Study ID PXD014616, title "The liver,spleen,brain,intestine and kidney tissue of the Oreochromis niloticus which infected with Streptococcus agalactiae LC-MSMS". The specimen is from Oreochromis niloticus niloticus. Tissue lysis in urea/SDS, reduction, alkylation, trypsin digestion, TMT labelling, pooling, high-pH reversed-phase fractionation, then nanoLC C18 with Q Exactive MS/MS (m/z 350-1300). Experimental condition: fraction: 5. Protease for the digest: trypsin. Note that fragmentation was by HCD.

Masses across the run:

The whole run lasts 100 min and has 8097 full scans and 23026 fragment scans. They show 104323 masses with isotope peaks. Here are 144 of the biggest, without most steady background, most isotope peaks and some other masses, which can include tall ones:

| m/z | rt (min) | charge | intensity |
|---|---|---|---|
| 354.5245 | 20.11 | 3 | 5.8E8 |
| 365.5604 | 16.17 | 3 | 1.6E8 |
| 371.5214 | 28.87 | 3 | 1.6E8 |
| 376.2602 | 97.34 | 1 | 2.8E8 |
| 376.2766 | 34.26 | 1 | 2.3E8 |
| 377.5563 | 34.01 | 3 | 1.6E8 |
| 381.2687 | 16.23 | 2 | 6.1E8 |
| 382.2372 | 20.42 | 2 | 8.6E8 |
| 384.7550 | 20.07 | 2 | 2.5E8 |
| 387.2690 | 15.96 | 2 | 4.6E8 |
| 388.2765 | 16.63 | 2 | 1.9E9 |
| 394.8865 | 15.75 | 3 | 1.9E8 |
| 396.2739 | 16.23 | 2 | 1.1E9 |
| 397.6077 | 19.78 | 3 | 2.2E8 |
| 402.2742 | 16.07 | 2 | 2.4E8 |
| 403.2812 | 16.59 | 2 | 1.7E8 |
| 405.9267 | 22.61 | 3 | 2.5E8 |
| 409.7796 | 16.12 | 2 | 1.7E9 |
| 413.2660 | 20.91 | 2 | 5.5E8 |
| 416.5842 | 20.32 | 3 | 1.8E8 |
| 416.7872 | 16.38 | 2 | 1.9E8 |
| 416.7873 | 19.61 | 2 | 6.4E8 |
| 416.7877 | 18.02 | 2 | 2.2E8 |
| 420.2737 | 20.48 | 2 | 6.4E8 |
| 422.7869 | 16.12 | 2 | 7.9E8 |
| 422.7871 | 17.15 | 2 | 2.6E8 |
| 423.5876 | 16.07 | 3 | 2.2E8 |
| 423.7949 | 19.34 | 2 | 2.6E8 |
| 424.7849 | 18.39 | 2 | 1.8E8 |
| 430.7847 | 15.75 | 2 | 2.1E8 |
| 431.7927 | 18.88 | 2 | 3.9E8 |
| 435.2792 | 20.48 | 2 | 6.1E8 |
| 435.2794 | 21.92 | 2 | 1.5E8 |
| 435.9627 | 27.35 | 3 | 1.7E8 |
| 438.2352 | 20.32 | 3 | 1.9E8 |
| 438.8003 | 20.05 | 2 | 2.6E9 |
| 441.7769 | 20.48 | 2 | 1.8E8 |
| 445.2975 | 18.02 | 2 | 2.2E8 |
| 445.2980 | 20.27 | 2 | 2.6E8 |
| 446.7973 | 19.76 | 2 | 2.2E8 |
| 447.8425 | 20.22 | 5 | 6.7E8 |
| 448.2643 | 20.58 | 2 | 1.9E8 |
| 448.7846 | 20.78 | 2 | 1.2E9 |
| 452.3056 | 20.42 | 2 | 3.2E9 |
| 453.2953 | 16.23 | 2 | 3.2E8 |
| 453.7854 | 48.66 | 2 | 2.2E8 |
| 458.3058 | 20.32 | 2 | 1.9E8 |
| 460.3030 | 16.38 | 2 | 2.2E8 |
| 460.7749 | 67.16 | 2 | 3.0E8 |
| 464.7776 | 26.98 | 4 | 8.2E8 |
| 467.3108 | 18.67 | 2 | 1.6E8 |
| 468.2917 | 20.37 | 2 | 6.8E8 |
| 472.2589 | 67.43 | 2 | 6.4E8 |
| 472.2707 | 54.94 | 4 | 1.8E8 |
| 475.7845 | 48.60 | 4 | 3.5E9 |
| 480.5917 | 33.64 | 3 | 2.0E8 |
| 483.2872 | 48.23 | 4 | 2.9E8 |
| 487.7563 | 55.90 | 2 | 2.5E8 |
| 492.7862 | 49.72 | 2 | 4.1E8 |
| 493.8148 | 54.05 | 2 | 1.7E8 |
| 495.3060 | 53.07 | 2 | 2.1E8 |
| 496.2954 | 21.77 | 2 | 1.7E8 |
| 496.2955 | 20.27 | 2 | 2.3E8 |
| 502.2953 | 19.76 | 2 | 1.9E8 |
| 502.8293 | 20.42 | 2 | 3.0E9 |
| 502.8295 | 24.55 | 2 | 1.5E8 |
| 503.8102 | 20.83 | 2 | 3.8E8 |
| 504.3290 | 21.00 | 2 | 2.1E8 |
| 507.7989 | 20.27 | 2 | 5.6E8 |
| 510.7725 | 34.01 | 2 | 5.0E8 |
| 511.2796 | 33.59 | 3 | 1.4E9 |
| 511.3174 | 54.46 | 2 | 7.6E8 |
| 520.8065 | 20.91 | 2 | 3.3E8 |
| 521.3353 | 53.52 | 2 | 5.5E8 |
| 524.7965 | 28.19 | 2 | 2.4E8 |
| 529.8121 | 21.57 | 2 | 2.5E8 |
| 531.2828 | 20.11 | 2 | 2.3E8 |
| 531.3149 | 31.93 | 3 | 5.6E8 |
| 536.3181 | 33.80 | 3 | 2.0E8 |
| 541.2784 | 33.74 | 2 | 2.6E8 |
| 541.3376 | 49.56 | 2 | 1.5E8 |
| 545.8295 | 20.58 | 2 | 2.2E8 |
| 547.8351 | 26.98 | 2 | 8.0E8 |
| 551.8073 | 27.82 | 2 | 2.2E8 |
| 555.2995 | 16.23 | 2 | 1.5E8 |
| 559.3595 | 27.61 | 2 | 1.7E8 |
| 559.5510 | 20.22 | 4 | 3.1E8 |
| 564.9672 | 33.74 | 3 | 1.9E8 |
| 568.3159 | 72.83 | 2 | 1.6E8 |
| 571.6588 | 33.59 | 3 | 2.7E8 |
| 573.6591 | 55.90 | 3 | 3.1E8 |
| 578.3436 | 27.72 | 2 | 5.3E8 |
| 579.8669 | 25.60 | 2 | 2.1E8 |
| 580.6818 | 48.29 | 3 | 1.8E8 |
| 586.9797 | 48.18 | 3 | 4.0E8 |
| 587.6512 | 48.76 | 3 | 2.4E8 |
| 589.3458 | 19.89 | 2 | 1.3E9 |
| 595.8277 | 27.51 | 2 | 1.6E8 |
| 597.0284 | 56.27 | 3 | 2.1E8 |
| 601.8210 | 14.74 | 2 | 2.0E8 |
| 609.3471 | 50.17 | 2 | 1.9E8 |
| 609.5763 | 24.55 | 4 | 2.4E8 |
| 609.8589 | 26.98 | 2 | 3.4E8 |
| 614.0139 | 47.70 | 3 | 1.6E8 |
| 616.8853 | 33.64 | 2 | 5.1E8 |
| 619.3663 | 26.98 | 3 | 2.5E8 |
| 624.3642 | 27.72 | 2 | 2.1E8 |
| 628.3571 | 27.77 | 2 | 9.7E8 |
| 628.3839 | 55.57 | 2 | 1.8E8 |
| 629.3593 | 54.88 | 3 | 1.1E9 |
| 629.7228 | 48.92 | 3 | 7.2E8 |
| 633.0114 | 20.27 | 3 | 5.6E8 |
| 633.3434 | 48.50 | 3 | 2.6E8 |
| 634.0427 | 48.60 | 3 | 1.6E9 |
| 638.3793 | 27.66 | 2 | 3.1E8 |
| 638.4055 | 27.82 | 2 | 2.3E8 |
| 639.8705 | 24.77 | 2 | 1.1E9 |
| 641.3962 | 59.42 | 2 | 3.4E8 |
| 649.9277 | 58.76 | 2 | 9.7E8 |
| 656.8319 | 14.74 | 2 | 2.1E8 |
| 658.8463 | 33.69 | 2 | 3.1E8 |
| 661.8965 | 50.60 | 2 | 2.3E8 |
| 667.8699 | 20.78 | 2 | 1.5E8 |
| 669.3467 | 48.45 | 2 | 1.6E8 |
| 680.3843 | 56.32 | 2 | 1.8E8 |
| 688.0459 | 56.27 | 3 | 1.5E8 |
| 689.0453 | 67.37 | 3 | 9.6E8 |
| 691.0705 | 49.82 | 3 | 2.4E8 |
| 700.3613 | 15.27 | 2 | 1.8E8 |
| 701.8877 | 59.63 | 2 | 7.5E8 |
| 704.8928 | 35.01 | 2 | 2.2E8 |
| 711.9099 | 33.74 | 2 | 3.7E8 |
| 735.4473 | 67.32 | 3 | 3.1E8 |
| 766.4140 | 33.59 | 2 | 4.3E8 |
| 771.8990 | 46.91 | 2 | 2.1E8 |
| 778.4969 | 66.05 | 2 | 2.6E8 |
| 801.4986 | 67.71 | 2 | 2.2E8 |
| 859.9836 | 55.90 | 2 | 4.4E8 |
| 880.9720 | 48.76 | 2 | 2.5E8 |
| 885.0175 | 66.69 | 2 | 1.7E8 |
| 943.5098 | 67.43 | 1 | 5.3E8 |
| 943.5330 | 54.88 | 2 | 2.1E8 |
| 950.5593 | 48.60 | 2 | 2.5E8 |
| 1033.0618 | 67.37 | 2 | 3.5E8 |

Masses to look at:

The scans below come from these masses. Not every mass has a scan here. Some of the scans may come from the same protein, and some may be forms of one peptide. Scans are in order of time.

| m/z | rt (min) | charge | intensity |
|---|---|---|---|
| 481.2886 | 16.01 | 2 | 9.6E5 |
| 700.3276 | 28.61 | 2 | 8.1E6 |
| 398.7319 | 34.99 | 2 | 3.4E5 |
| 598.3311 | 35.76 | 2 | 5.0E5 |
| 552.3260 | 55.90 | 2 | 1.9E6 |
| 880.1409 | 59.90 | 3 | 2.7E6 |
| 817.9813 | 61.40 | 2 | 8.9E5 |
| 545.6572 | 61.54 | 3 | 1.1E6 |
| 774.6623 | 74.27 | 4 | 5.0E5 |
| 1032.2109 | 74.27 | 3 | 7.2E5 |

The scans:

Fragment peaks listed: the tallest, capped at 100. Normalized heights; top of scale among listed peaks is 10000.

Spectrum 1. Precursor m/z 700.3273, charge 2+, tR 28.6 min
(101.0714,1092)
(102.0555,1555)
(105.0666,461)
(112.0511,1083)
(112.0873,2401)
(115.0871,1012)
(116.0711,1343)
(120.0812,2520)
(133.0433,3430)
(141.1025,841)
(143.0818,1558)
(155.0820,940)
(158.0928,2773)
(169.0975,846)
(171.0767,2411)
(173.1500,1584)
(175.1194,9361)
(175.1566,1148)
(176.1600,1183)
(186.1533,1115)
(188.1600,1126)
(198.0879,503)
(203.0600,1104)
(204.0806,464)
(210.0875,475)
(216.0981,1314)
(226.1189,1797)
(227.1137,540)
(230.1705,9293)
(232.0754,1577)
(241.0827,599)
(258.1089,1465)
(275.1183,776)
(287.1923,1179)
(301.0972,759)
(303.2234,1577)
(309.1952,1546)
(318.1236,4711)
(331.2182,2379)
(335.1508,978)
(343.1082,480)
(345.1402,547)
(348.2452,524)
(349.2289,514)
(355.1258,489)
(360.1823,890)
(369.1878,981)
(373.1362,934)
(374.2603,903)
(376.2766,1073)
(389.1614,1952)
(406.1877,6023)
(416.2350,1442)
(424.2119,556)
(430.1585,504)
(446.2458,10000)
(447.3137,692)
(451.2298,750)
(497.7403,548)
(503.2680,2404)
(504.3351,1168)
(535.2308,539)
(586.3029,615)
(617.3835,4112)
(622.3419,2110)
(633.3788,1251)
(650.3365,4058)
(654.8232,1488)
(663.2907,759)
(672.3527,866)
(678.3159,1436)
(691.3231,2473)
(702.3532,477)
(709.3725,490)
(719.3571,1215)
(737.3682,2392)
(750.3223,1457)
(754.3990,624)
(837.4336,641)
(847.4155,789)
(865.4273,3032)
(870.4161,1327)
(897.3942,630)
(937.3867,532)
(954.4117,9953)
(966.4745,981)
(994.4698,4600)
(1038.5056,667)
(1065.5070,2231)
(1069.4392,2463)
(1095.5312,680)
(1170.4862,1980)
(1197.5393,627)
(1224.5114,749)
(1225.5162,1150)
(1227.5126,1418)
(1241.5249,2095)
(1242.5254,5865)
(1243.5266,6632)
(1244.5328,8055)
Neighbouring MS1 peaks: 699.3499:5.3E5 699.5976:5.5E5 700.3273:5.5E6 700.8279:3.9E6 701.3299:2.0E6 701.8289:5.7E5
Ions assigned: y1+ 175.1194; y2+ 335.1508; y3+ 406.1877; y4+ 535.2308; y5+ 663.2907; y6+ 750.3223; y7+ 897.3942; y8+ 954.4117; y9+ 1069.4392; b1+ 331.2182; b2+ 446.2458; b3+ 503.2680; b4+ 650.3365; b5+ 737.3682; b6+ 865.4273; b7+ 994.4698; b8+ 1065.5070; y1-NH3+ 158.0928; y2-NH3+ 318.1236; y3-NH3+ 389.1614; y8-NH3+ 937.3867; b5-H2O+ 719.3571; b6-H2O+ 847.4155; a1+ 303.2234; a4+ 622.3419; a5+ 709.3725; a6+ 837.4336; a7+ 966.4745; p-H2O++ 691.3231; internal SQ-H2O 198.0879; internal AC(cam)-CO 204.0806; internal SQ 216.0981; internal AC(cam) 232.0754; internal QE 258.1089; internal SQE 345.1402; Q immonium 101.0714; E immonium 102.0555; R-NH3 immonium 112.0873; F immonium 120.0812; C(cam) immonium 133.0433; cleaved tag 230.1705
Candidate: (tmt)-TDGFSQEAC(cam)R (0.99)
Protein: Calpain-1 catalytic subunit (CAPN1, I3K5P4)

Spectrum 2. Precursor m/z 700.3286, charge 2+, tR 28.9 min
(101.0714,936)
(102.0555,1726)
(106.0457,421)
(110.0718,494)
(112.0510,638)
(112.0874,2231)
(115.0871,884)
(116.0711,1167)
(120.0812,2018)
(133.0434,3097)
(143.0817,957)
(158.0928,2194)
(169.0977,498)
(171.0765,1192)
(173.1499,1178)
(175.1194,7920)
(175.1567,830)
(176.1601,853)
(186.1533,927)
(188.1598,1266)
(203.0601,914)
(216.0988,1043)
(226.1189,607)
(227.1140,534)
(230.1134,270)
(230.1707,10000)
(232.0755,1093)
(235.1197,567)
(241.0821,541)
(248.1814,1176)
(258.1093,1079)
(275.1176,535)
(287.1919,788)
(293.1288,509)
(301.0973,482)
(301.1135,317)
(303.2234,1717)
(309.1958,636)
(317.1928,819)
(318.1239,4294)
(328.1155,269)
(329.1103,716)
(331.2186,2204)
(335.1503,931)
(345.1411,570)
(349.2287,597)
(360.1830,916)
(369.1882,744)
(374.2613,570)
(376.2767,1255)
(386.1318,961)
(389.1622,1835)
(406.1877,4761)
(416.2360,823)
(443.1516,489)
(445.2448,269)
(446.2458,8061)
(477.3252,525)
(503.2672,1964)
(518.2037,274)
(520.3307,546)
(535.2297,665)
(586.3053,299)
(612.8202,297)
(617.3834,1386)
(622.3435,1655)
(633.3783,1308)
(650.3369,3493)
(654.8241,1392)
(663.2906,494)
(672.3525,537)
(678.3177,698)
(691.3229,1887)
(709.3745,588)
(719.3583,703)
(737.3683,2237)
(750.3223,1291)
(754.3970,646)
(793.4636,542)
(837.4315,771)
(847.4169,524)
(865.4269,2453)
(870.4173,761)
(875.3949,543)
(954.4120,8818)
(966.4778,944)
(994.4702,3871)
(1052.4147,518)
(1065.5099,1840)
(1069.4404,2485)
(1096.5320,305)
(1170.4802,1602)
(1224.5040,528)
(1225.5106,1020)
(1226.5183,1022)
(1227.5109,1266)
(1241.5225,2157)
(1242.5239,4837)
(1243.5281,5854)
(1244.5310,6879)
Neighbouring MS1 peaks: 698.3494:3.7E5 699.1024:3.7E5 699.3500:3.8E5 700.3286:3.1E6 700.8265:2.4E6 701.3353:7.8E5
Same precursor as scan 1 and at about the same time. Recurring here: that scan's y1+, y2+, y3+, y4+, y5+, y6+, y8+ and y9+.
Ions assigned: y1+ 175.1194; y2+ 335.1503; y3+ 406.1877; y4+ 535.2297; y5+ 663.2906; y6+ 750.3223; y8+ 954.4120; y9+ 1069.4404; b1+ 331.2186; b2+ 446.2458; b3+ 503.2672; b4+ 650.3369; b5+ 737.3683; b6+ 865.4269; b7+ 994.4702; b8+ 1065.5099; y1-NH3+ 158.0928; y2-NH3+ 318.1239; y3-NH3+ 389.1622; y4-NH3+ 518.2037; y9-NH3+ 1052.4147; b5-H2O+ 719.3583; b6-H2O+ 847.4169; a1+ 303.2234; a4+ 622.3435; a5+ 709.3745; a6+ 837.4315; a7+ 966.4778; p-H2O++ 691.3229; internal SQ 216.0988; internal QE-CO 230.1134; internal AC(cam) 232.0755; internal QE 258.1093; internal SQE 345.1411; Q immonium 101.0714; E immonium 102.0555; R-NH3 immonium 112.0874; F immonium 120.0812; C(cam) immonium 133.0434; cleaved tag 230.1707
Candidate: (tmt)-TDGFSQEAC(cam)R (0.99)
Protein: Calpain-1 catalytic subunit (CAPN1, I3K5P4)

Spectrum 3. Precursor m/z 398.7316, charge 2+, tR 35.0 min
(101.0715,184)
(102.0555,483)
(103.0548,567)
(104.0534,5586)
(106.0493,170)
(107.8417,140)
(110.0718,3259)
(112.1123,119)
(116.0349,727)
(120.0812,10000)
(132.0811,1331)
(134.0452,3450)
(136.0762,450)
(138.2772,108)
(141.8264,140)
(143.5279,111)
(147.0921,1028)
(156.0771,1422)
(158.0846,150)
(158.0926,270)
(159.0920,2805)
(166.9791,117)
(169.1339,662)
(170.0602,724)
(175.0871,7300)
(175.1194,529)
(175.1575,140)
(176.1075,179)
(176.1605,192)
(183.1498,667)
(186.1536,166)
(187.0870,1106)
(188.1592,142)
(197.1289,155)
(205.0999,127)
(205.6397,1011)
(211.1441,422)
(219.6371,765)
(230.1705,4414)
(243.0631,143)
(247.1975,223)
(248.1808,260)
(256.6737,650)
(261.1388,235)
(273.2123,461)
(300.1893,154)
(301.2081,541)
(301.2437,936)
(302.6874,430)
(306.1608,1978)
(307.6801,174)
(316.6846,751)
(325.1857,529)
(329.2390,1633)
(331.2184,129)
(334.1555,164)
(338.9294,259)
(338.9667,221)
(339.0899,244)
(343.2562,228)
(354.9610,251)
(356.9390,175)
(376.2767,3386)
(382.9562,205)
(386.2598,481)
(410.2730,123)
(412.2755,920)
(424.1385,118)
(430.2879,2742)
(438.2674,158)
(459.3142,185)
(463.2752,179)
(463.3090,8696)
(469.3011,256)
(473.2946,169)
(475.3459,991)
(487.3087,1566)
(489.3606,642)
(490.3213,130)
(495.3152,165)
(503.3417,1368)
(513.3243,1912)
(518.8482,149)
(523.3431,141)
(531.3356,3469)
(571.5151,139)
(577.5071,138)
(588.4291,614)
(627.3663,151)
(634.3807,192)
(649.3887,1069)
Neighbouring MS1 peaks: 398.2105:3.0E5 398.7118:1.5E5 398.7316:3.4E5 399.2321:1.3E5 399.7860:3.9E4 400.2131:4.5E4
Ions assigned: nothing assigned
Candidate: none found

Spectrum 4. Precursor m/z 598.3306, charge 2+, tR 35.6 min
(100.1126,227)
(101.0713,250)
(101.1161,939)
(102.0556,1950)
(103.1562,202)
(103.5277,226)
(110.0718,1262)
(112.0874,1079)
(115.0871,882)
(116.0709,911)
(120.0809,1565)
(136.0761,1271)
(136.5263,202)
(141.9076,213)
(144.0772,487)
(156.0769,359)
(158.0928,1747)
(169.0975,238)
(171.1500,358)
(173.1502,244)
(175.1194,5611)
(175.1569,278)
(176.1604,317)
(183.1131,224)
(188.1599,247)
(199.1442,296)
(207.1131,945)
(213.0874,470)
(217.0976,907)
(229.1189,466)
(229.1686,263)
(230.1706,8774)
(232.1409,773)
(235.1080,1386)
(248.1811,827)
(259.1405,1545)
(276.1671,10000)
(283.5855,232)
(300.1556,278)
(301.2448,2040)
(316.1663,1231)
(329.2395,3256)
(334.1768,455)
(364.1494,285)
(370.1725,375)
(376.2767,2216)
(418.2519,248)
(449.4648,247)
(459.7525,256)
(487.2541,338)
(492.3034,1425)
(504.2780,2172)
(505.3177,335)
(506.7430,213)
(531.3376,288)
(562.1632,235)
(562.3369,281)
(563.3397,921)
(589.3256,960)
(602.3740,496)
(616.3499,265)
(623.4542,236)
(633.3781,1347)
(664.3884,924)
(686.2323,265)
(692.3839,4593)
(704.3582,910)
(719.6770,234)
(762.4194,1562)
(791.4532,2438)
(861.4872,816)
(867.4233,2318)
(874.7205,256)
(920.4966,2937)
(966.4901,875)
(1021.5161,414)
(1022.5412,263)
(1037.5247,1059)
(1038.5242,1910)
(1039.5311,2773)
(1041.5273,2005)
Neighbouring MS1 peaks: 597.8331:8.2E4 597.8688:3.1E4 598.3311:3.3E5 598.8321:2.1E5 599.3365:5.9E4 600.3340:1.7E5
Ions assigned: y1+ 175.1194; y2+ 276.1671; y4+ 504.2780; y6+ 704.3582; y7+ 867.4233; b1+ 329.2395; b2+ 492.3034; b3+ 563.3397; b4+ 692.3839; b5+ 791.4532; b6+ 920.4966; y1-NH3+ 158.0928; y2-NH3+ 259.1405; y4-NH3+ 487.2541; a1+ 301.2448; a4+ 664.3884; p-H2O++ 589.3256; internal YA-CO 207.1131; internal EV 229.1189; internal YA 235.1080; internal AEV 300.1556; internal YAE 364.1494; E immonium 102.0556; R-NH3 immonium 112.0874; Y immonium 136.0761; cleaved tag 230.1706
Candidate: (tmt)-VYAEVETR (0.99)
Protein: Exocyst complex component 2 (EXOC2, I3JGS7)

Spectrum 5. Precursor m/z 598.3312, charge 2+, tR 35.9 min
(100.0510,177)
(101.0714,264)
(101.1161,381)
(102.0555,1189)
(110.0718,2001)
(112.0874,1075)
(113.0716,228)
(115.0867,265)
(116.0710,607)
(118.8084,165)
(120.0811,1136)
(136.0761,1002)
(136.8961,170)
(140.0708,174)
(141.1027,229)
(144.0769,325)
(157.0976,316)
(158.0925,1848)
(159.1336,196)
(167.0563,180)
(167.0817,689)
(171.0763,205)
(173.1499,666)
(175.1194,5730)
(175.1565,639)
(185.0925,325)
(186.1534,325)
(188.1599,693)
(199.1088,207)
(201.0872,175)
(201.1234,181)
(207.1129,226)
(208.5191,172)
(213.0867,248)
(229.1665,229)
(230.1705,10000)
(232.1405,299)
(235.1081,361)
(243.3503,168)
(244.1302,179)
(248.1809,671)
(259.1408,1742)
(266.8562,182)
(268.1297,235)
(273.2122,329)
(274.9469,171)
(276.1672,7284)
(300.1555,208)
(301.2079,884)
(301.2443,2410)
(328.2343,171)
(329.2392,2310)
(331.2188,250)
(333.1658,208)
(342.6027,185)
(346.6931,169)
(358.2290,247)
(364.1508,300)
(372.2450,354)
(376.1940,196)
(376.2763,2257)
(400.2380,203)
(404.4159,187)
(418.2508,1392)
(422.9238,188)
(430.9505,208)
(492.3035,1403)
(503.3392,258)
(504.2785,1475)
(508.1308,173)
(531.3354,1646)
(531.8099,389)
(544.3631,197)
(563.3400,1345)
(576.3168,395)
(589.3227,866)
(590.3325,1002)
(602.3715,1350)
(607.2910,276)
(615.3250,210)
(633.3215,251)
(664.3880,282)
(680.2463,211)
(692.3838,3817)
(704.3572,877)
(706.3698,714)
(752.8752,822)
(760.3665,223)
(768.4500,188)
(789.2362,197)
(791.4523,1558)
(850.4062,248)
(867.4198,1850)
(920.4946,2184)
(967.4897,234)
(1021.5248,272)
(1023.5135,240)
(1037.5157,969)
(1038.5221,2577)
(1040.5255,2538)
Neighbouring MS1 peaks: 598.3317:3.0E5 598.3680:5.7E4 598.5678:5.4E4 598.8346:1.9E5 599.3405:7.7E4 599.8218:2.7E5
Same precursor as scan 4 and at about the same time. The peaks in common include that scan's b4+, b5+, b6+, y1+, y2+, y4+, y6+ and y7+.
Ions assigned: y1+ 175.1194; y2+ 276.1672; y4+ 504.2785; y5+ 633.3215; y6+ 704.3572; y7+ 867.4198; b1+ 329.2392; b2+ 492.3035; b3+ 563.3400; b4+ 692.3838; b5+ 791.4523; b6+ 920.4946; y1-NH3+ 158.0925; y2-NH3+ 259.1408; y4-NH3++ 244.1302; a1+ 301.2443; a4+ 664.3880; p-H2O++ 589.3227; internal AE 201.0872; internal YA-CO 207.1129; internal YA 235.1081; internal AEV 300.1555; internal YAE 364.1508; E immonium 102.0555; R-NH3 immonium 112.0874; Y immonium 136.0761; cleaved tag 230.1705
Candidate: (tmt)-VYAEVETR (0.99)
Protein: Exocyst complex component 2 (EXOC2, I3JGS7)

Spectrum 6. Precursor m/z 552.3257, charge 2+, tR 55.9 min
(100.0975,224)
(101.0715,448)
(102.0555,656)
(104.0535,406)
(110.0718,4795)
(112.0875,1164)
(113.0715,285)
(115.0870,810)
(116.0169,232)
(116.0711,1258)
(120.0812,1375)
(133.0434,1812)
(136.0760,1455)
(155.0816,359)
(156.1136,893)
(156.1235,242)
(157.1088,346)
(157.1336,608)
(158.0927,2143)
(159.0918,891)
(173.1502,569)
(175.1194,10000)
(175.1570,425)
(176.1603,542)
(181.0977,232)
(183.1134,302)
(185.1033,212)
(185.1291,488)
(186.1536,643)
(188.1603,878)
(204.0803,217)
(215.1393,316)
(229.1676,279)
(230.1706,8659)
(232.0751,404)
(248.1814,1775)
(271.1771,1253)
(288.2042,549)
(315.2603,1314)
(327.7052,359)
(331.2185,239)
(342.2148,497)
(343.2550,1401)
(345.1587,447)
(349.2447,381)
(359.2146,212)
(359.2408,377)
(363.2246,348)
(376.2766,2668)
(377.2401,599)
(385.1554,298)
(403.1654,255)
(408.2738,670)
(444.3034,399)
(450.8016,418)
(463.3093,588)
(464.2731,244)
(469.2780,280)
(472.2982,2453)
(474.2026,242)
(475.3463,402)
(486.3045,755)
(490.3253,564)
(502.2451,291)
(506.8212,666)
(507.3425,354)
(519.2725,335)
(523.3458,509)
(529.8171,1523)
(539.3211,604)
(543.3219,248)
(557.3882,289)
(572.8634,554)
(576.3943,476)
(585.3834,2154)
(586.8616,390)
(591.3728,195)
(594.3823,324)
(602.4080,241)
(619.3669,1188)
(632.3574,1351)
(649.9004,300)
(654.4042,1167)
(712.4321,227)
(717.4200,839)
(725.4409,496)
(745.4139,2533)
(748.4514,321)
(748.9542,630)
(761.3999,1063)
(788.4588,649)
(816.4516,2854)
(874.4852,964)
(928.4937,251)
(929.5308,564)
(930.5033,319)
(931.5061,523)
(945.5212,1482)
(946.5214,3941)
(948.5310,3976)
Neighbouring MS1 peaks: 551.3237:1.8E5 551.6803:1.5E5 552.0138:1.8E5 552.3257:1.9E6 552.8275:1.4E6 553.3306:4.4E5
Ions assigned: y1+ 175.1194; y2+ 288.2042; y3+ 359.2408; y4+ 519.2725; y5+ 632.3574; y6+ 761.3999; b1+ 343.2550; b2+ 472.2982; b3+ 585.3834; b4+ 745.4139; b5+ 816.4516; b6+ 929.5308; y1-H2O+ 157.1088; y1-NH3+ 158.0927; y2-NH3+ 271.1771; y3-NH3+ 342.2148; y4-NH3+ 502.2451; a1+ 315.2603; a2+ 444.3034; a3+ 557.3882; a4+ 717.4200; a5+ 788.4588; p-H2O++ 543.3219; internal LC(cam)A 345.1587; internal ELC(cam)-H2O 385.1554; internal ELC(cam) 403.1654; internal ELC(cam)A 474.2026; E immonium 102.0555; R-NH3 immonium 112.0875; C(cam) immonium 133.0434; cleaved tag 230.1706
Candidate: (tmt)-LELC(cam)ALR (0.99)
Protein: Exocyst complex component 2 (EXOC2, I3JGS7)

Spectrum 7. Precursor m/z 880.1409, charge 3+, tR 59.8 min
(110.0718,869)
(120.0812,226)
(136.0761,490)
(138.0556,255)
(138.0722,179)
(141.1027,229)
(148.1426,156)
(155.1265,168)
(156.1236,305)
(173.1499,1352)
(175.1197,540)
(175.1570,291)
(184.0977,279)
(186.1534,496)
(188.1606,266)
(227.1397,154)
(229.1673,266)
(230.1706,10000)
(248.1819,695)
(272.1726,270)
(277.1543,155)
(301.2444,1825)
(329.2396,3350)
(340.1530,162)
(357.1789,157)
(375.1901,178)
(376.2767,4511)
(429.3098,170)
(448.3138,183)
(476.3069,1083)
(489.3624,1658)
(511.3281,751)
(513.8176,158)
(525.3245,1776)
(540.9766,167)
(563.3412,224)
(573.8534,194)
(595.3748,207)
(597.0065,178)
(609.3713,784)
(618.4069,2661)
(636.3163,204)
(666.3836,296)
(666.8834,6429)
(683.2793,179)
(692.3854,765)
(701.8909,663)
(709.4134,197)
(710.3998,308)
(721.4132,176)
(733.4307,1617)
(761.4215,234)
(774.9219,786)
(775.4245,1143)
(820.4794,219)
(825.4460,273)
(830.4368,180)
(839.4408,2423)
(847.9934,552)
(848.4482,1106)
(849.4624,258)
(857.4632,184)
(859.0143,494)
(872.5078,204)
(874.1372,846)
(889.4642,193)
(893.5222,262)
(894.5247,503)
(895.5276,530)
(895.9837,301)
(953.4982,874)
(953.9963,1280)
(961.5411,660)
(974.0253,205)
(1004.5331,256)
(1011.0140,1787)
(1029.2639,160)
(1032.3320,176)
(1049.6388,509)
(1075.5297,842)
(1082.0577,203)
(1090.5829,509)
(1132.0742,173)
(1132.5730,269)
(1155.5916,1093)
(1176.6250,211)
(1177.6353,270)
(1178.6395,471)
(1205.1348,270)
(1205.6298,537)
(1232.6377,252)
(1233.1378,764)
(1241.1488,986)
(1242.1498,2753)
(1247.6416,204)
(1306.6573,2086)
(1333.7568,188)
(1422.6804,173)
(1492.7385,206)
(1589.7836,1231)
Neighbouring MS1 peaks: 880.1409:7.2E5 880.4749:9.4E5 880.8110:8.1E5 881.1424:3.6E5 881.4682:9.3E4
Ions assigned: y1+ 376.2767; y2+ 489.3624; y3+ 618.4069; y4+ 733.4307; y5+ 848.4482; y6+ 961.5411; y7+ 1090.5829; y9+ 1306.6573; y11+ 1492.7385; y12+ 1589.7836; y13++ 974.0253; y15++ 1082.0577; y16++ 1155.5916; b1+ 329.2396; b2+ 476.3069; b3+ 563.3412; b4+ 692.3854; b5+ 1049.6388; b5++ 525.3245; b6++ 573.8534; b7++ 609.3713; b8++ 666.8834; b9++ 710.3998; b10++ 774.9219; b11++ 839.4408; b12++ 895.9837; b13++ 953.4982; b14++ 1011.0140; b15++ 1075.5297; b16++ 1132.0742; y5-H2O+ 830.4368; b9-NH3++ 701.8909; a1+ 301.2444; a2+ 448.3138; p-H2O+++ 874.1372; internal FSEK(tmt) 721.4132; F immonium 120.0812; cleaved tag 230.1706; b10++ isotope 775.4245; b13++ isotope 953.9963; b16++ isotope 1132.5730
Candidate: (tmt)-VFSEK(tmt)PADSEELDDEIK(tmt) (0.99)
Protein: Calpain-1 catalytic subunit (CAPN1, I3K5P4)

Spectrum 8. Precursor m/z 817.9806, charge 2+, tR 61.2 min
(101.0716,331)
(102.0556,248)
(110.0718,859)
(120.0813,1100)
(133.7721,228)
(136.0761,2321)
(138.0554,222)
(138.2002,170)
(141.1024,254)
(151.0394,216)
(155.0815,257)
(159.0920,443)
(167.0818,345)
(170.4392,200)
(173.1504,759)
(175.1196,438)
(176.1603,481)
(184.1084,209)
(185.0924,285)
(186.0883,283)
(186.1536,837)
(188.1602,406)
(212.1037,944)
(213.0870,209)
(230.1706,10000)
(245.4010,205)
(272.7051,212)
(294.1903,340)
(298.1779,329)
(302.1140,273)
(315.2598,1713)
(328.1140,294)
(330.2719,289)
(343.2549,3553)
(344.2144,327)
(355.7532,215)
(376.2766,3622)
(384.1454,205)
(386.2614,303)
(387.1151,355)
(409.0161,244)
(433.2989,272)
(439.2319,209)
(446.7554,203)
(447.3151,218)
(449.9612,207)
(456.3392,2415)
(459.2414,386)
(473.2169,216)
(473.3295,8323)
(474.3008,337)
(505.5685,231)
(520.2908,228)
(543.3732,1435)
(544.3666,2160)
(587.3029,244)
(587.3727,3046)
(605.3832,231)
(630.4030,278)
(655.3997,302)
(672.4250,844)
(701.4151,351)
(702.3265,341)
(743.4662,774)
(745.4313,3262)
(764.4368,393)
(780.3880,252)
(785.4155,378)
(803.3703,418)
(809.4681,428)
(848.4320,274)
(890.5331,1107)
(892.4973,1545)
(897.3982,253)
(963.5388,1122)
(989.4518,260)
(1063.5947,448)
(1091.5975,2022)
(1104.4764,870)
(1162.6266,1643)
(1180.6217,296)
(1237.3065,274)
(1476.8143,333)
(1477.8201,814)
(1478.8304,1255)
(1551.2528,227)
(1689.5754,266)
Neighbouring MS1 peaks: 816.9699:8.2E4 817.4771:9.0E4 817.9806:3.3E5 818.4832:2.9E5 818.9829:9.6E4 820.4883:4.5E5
Ions assigned: y1+ 376.2766; y2+ 473.3295; y3+ 544.3666; y4+ 672.4250; y5+ 743.4662; y6+ 890.5331; b1+ 343.2549; b2+ 456.3392; b3+ 543.3732; b4+ 630.4030; b5+ 745.4313; b6+ 892.4973; b7+ 963.5388; b8+ 1091.5975; b9+ 1162.6266; y4-NH3+ 655.3997; a1+ 315.2598; a8+ 1063.5947; p-NH3++ 809.4681; Q immonium 101.0716; F immonium 120.0813; cleaved tag 230.1706
Candidate: (tmt)-LLSSDFAQAPK(tmt) (0.99)
Protein: Thioredoxin-like 1 (TXNL1, I3K4F5)

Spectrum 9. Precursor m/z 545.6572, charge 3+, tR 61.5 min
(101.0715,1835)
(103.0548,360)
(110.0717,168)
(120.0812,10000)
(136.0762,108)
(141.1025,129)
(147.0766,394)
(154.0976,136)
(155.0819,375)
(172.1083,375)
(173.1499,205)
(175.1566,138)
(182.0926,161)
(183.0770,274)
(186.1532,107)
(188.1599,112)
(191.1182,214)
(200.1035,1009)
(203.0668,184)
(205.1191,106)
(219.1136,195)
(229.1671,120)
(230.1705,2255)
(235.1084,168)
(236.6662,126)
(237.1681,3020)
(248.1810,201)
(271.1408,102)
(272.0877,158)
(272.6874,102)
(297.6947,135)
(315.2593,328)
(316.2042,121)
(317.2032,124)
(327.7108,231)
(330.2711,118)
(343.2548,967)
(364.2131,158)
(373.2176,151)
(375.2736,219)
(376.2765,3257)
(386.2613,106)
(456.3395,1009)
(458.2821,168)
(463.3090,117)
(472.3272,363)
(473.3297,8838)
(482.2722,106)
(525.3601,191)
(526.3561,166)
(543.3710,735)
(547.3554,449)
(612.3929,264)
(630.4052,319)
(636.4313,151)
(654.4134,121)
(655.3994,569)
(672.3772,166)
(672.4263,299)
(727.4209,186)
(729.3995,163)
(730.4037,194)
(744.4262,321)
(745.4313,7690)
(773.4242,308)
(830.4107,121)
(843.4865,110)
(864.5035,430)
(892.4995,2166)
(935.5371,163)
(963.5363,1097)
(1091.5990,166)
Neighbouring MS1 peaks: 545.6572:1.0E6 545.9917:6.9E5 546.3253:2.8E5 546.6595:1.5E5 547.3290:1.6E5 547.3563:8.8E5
Same neutral mass as scan 8, at another charge and at about the same time. The peaks in common include that scan's b4+, b5+, b6+, b7+, b8+, y1+, y2+ and y4+.
Ions assigned: y1+ 376.2765; y2+ 473.3297; y2++ 237.1681; y3++ 272.6874; y4+ 672.4263; b1+ 343.2548; b2+ 456.3395; b3+ 543.3710; b4+ 630.4052; b5+ 745.4313; b6+ 892.4995; b7+ 963.5363; b8+ 1091.5990; y3-H2O+ 526.3561; y4-H2O+ 654.4134; y4-NH3+ 655.3994; b3-H2O+ 525.3601; b4-H2O+ 612.3929; b5-H2O+ 727.4209; a1+ 315.2593; a6+ 864.5035; a7+ 935.5371; internal AQ-CO 172.1083; internal FA-CO 191.1182; internal AQ 200.1035; internal SD 203.0668; internal FA 219.1136; internal AQA 271.1408; Q immonium 101.0715; F immonium 120.0812; cleaved tag 230.1705
Candidate: (tmt)-LLSSDFAQAPK(tmt) (0.99)
Protein: Thioredoxin-like 1 (TXNL1, I3K4F5)

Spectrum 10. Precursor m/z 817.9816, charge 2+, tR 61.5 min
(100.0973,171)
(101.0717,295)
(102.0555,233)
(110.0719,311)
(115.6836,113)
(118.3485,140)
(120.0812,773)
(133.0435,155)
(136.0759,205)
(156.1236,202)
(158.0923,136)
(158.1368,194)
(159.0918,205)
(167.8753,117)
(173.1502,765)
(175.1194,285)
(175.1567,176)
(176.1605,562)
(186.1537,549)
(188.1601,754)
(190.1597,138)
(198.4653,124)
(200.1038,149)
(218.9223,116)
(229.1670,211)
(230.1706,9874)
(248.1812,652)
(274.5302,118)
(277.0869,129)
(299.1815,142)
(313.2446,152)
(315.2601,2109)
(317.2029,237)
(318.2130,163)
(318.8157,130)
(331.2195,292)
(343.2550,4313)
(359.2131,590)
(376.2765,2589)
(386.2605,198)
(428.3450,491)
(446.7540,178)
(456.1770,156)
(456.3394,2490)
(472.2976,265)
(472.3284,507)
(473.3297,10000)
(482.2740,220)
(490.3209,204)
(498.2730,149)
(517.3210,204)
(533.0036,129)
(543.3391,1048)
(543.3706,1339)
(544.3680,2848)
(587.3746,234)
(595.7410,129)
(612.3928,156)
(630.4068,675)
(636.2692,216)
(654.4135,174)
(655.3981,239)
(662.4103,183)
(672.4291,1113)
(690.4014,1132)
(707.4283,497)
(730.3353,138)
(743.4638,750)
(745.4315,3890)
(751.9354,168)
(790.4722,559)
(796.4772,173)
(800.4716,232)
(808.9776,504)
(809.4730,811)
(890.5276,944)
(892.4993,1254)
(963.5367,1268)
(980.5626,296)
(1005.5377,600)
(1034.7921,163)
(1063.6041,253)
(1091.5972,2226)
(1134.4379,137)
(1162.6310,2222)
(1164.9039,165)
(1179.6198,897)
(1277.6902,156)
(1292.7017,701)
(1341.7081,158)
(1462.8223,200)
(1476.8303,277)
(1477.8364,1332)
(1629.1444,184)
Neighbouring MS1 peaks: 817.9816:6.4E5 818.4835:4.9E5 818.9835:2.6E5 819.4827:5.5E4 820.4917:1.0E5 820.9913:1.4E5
Same neutral mass as scan 9, in a different charge state and at about the same time. Recurring here: scan 9's b4+, b5+, b6+, b7+, b8+, y1+, y2+ and y4+.
Ions assigned: y1+ 376.2765; y2+ 473.3297; y3+ 544.3680; y4+ 672.4291; y5+ 743.4638; y6+ 890.5276; y9+ 1179.6198; y10+ 1292.7017; b1+ 343.2550; b2+ 456.3394; b3+ 543.3706; b4+ 630.4068; b5+ 745.4315; b6+ 892.4993; b7+ 963.5367; b8+ 1091.5972; b9+ 1162.6310; y4-H2O+ 654.4135; y4-NH3+ 655.3981; b4-H2O+ 612.3928; a1+ 315.2601; a2+ 428.3450; a8+ 1063.6041; p-H2O++ 808.9776; p-NH3++ 809.4730; internal AQ 200.1038; Q immonium 101.0717; F immonium 120.0812; cleaved tag 230.1706
Candidate: (tmt)-LLSSDFAQAPK(tmt) (0.99)
Protein: Thioredoxin-like 1 (TXNL1, I3K4F5)

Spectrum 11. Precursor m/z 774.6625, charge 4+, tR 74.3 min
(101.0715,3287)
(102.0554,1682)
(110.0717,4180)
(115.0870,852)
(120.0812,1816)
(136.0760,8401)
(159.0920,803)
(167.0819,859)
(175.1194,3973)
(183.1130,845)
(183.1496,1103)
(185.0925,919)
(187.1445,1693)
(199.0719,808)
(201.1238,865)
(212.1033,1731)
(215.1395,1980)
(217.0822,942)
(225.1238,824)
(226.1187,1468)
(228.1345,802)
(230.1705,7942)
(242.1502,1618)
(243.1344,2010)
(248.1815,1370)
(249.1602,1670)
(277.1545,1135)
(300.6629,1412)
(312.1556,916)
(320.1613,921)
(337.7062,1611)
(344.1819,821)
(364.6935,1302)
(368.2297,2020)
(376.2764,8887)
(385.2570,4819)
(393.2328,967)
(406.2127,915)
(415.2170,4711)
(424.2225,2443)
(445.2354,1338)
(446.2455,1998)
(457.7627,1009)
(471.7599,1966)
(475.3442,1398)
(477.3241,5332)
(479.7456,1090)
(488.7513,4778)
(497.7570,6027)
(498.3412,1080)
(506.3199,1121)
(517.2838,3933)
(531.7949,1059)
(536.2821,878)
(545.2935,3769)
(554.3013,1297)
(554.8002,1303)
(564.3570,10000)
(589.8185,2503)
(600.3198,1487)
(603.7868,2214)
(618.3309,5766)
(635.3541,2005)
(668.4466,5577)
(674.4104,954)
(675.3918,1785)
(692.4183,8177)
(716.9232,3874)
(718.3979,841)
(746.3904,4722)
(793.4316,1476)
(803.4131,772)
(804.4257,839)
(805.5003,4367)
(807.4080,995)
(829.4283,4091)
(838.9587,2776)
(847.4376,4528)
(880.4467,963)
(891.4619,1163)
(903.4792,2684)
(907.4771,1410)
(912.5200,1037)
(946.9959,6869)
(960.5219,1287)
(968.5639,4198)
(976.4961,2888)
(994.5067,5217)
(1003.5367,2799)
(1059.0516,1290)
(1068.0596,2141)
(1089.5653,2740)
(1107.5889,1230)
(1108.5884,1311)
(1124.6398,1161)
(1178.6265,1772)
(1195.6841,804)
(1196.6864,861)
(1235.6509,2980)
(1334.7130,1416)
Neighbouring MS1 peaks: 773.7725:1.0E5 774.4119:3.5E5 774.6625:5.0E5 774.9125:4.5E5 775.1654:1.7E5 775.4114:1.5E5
Ions assigned: y1+ 175.1194; y3+ 385.2570; y4+ 498.3412; y6+ 668.4466; y8+ 912.5200; y10++ 716.9232; y12++ 838.9587; y13++ 903.4792; y14++ 946.9959; y15++ 1003.5367; y16++ 1068.0596; b2+ 446.2455; b3+ 517.2838; b4+ 618.3309; b5+ 746.3904; b6+ 847.4376; b7+ 960.5219; b8+ 1089.5653; y3-NH3+ 368.2297; y16-H2O++ 1059.0516; b4-H2O+ 600.3198; b6-H2O+ 829.4283; a5+ 718.3979; internal TLE 344.1819; Q immonium 101.0715; E immonium 102.0554; Y immonium 136.0760; cleaved tag 230.1705
Candidate: (tmt)-SEATQTLELSEEDYK(tmt)EDGLIPLR via the M+1 peak (0.99)
Protein: Thioredoxin-like 1 (TXNL1, I3K4F5)

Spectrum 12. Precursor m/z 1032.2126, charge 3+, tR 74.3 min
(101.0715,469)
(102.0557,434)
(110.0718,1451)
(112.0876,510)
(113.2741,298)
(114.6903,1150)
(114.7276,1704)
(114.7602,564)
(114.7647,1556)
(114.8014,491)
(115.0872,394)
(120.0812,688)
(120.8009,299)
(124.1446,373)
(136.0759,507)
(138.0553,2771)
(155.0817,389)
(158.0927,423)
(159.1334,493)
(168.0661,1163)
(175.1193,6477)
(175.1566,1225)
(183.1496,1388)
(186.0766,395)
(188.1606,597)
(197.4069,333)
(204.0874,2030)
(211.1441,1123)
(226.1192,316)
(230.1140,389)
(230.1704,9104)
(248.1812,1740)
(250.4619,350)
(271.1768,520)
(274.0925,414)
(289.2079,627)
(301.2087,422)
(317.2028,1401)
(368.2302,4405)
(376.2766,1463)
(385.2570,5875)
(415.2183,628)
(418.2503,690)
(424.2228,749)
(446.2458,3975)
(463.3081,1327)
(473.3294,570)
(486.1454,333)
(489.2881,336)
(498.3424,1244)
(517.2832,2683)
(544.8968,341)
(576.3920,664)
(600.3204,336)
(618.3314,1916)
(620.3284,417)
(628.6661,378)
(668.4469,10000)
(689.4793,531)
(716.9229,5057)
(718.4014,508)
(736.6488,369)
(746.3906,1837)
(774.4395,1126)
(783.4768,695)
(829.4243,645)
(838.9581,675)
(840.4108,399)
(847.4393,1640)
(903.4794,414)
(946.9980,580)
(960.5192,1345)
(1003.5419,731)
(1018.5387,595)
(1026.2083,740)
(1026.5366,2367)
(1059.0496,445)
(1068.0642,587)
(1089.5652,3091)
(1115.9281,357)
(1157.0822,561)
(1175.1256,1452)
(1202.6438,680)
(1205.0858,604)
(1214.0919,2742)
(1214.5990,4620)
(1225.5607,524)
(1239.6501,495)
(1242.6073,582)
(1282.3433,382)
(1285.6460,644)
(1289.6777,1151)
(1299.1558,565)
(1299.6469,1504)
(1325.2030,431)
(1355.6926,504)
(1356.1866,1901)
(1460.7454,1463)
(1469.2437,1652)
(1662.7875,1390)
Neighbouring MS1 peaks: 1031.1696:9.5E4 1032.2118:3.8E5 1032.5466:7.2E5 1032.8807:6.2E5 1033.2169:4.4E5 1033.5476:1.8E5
Ions assigned: y1+ 175.1193; y3+ 385.2570; y4+ 498.3424; y6+ 668.4469; y7+ 783.4768; y10++ 716.9229; y11++ 774.4395; y12++ 838.9581; y13++ 903.4794; y14++ 946.9980; y15++ 1003.5419; y16++ 1068.0642; y18++ 1175.1256; y21++ 1325.2030; b1+ 317.2028; b2+ 446.2458; b3+ 517.2832; b4+ 618.3314; b5+ 746.3906; b6+ 847.4393; b7+ 960.5192; b8+ 1089.5652; b9+ 1202.6438; b10+ 1289.6777; b13+ 1662.7875; b17++ 1214.0919; b18++ 1242.6073; b19++ 1299.1558; b20++ 1355.6926; y1-NH3+ 158.0927; y2-NH3+ 271.1768; y3-NH3+ 368.2302; y16-H2O++ 1059.0496; b4-H2O+ 600.3204; b6-H2O+ 829.4243; b17-H2O++ 1205.0858; a1+ 289.2079; a2+ 418.2503; a3+ 489.2881; p-H2O+++ 1026.2083; p-NH3+++ 1026.5366; internal IP-CO 183.1496; internal IP 211.1441; internal TQ 230.1140; Q immonium 101.0715; E immonium 102.0557; R-NH3 immonium 112.0876; Y immonium 136.0759; cleaved tag 230.1704; b17++ isotope 1214.5990; b19++ isotope 1299.6469
Candidate: (tmt)-SEATQTLELSEEDYK(tmt)EDGLIPLR (0.99)
Protein: Thioredoxin-like 1 (TXNL1, I3K4F5)

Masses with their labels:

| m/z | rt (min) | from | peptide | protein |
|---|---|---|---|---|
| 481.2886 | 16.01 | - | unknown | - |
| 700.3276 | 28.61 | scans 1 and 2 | (tmt)-TDGFSQEAC(cam)R | CAPN1 |
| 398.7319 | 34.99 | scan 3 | unknown | - |
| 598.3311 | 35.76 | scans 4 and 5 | (tmt)-VYAEVETR | EXOC2 |
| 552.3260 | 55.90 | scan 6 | (tmt)-LELC(cam)ALR | EXOC2 |
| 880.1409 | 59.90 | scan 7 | (tmt)-VFSEK(tmt)PADSEELDDEIK(tmt) | CAPN1 |
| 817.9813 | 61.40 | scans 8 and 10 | (tmt)-LLSSDFAQAPK(tmt) | TXNL1 |
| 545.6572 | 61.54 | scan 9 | (tmt)-LLSSDFAQAPK(tmt) | TXNL1 |
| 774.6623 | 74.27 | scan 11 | (tmt)-SEATQTLELSEEDYK(tmt)EDGLIPLR via the M+1 peak | TXNL1 |
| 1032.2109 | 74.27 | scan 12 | (tmt)-SEATQTLELSEEDYK(tmt)EDGLIPLR | TXNL1 |

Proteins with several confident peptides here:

- Scans 1, 2 and 7: 2 peptides of Calpain-1 catalytic subunit (CAPN1, I3K5P4). These scans cover residues 505-521 and 586-595 of its 711 residues.
- Scans 4, 5 and 6: 2 peptides of Exocyst complex component 2 (EXOC2, I3JGS7). These scans cover residues 321-328 and 819-825 of its 887 residues.
- Scans 8, 9, 10, 11 and 12: 2 peptides of Thioredoxin-like 1 (TXNL1, I3K4F5). These scans cover residues 182-192 and 212-234 of its 332 residues.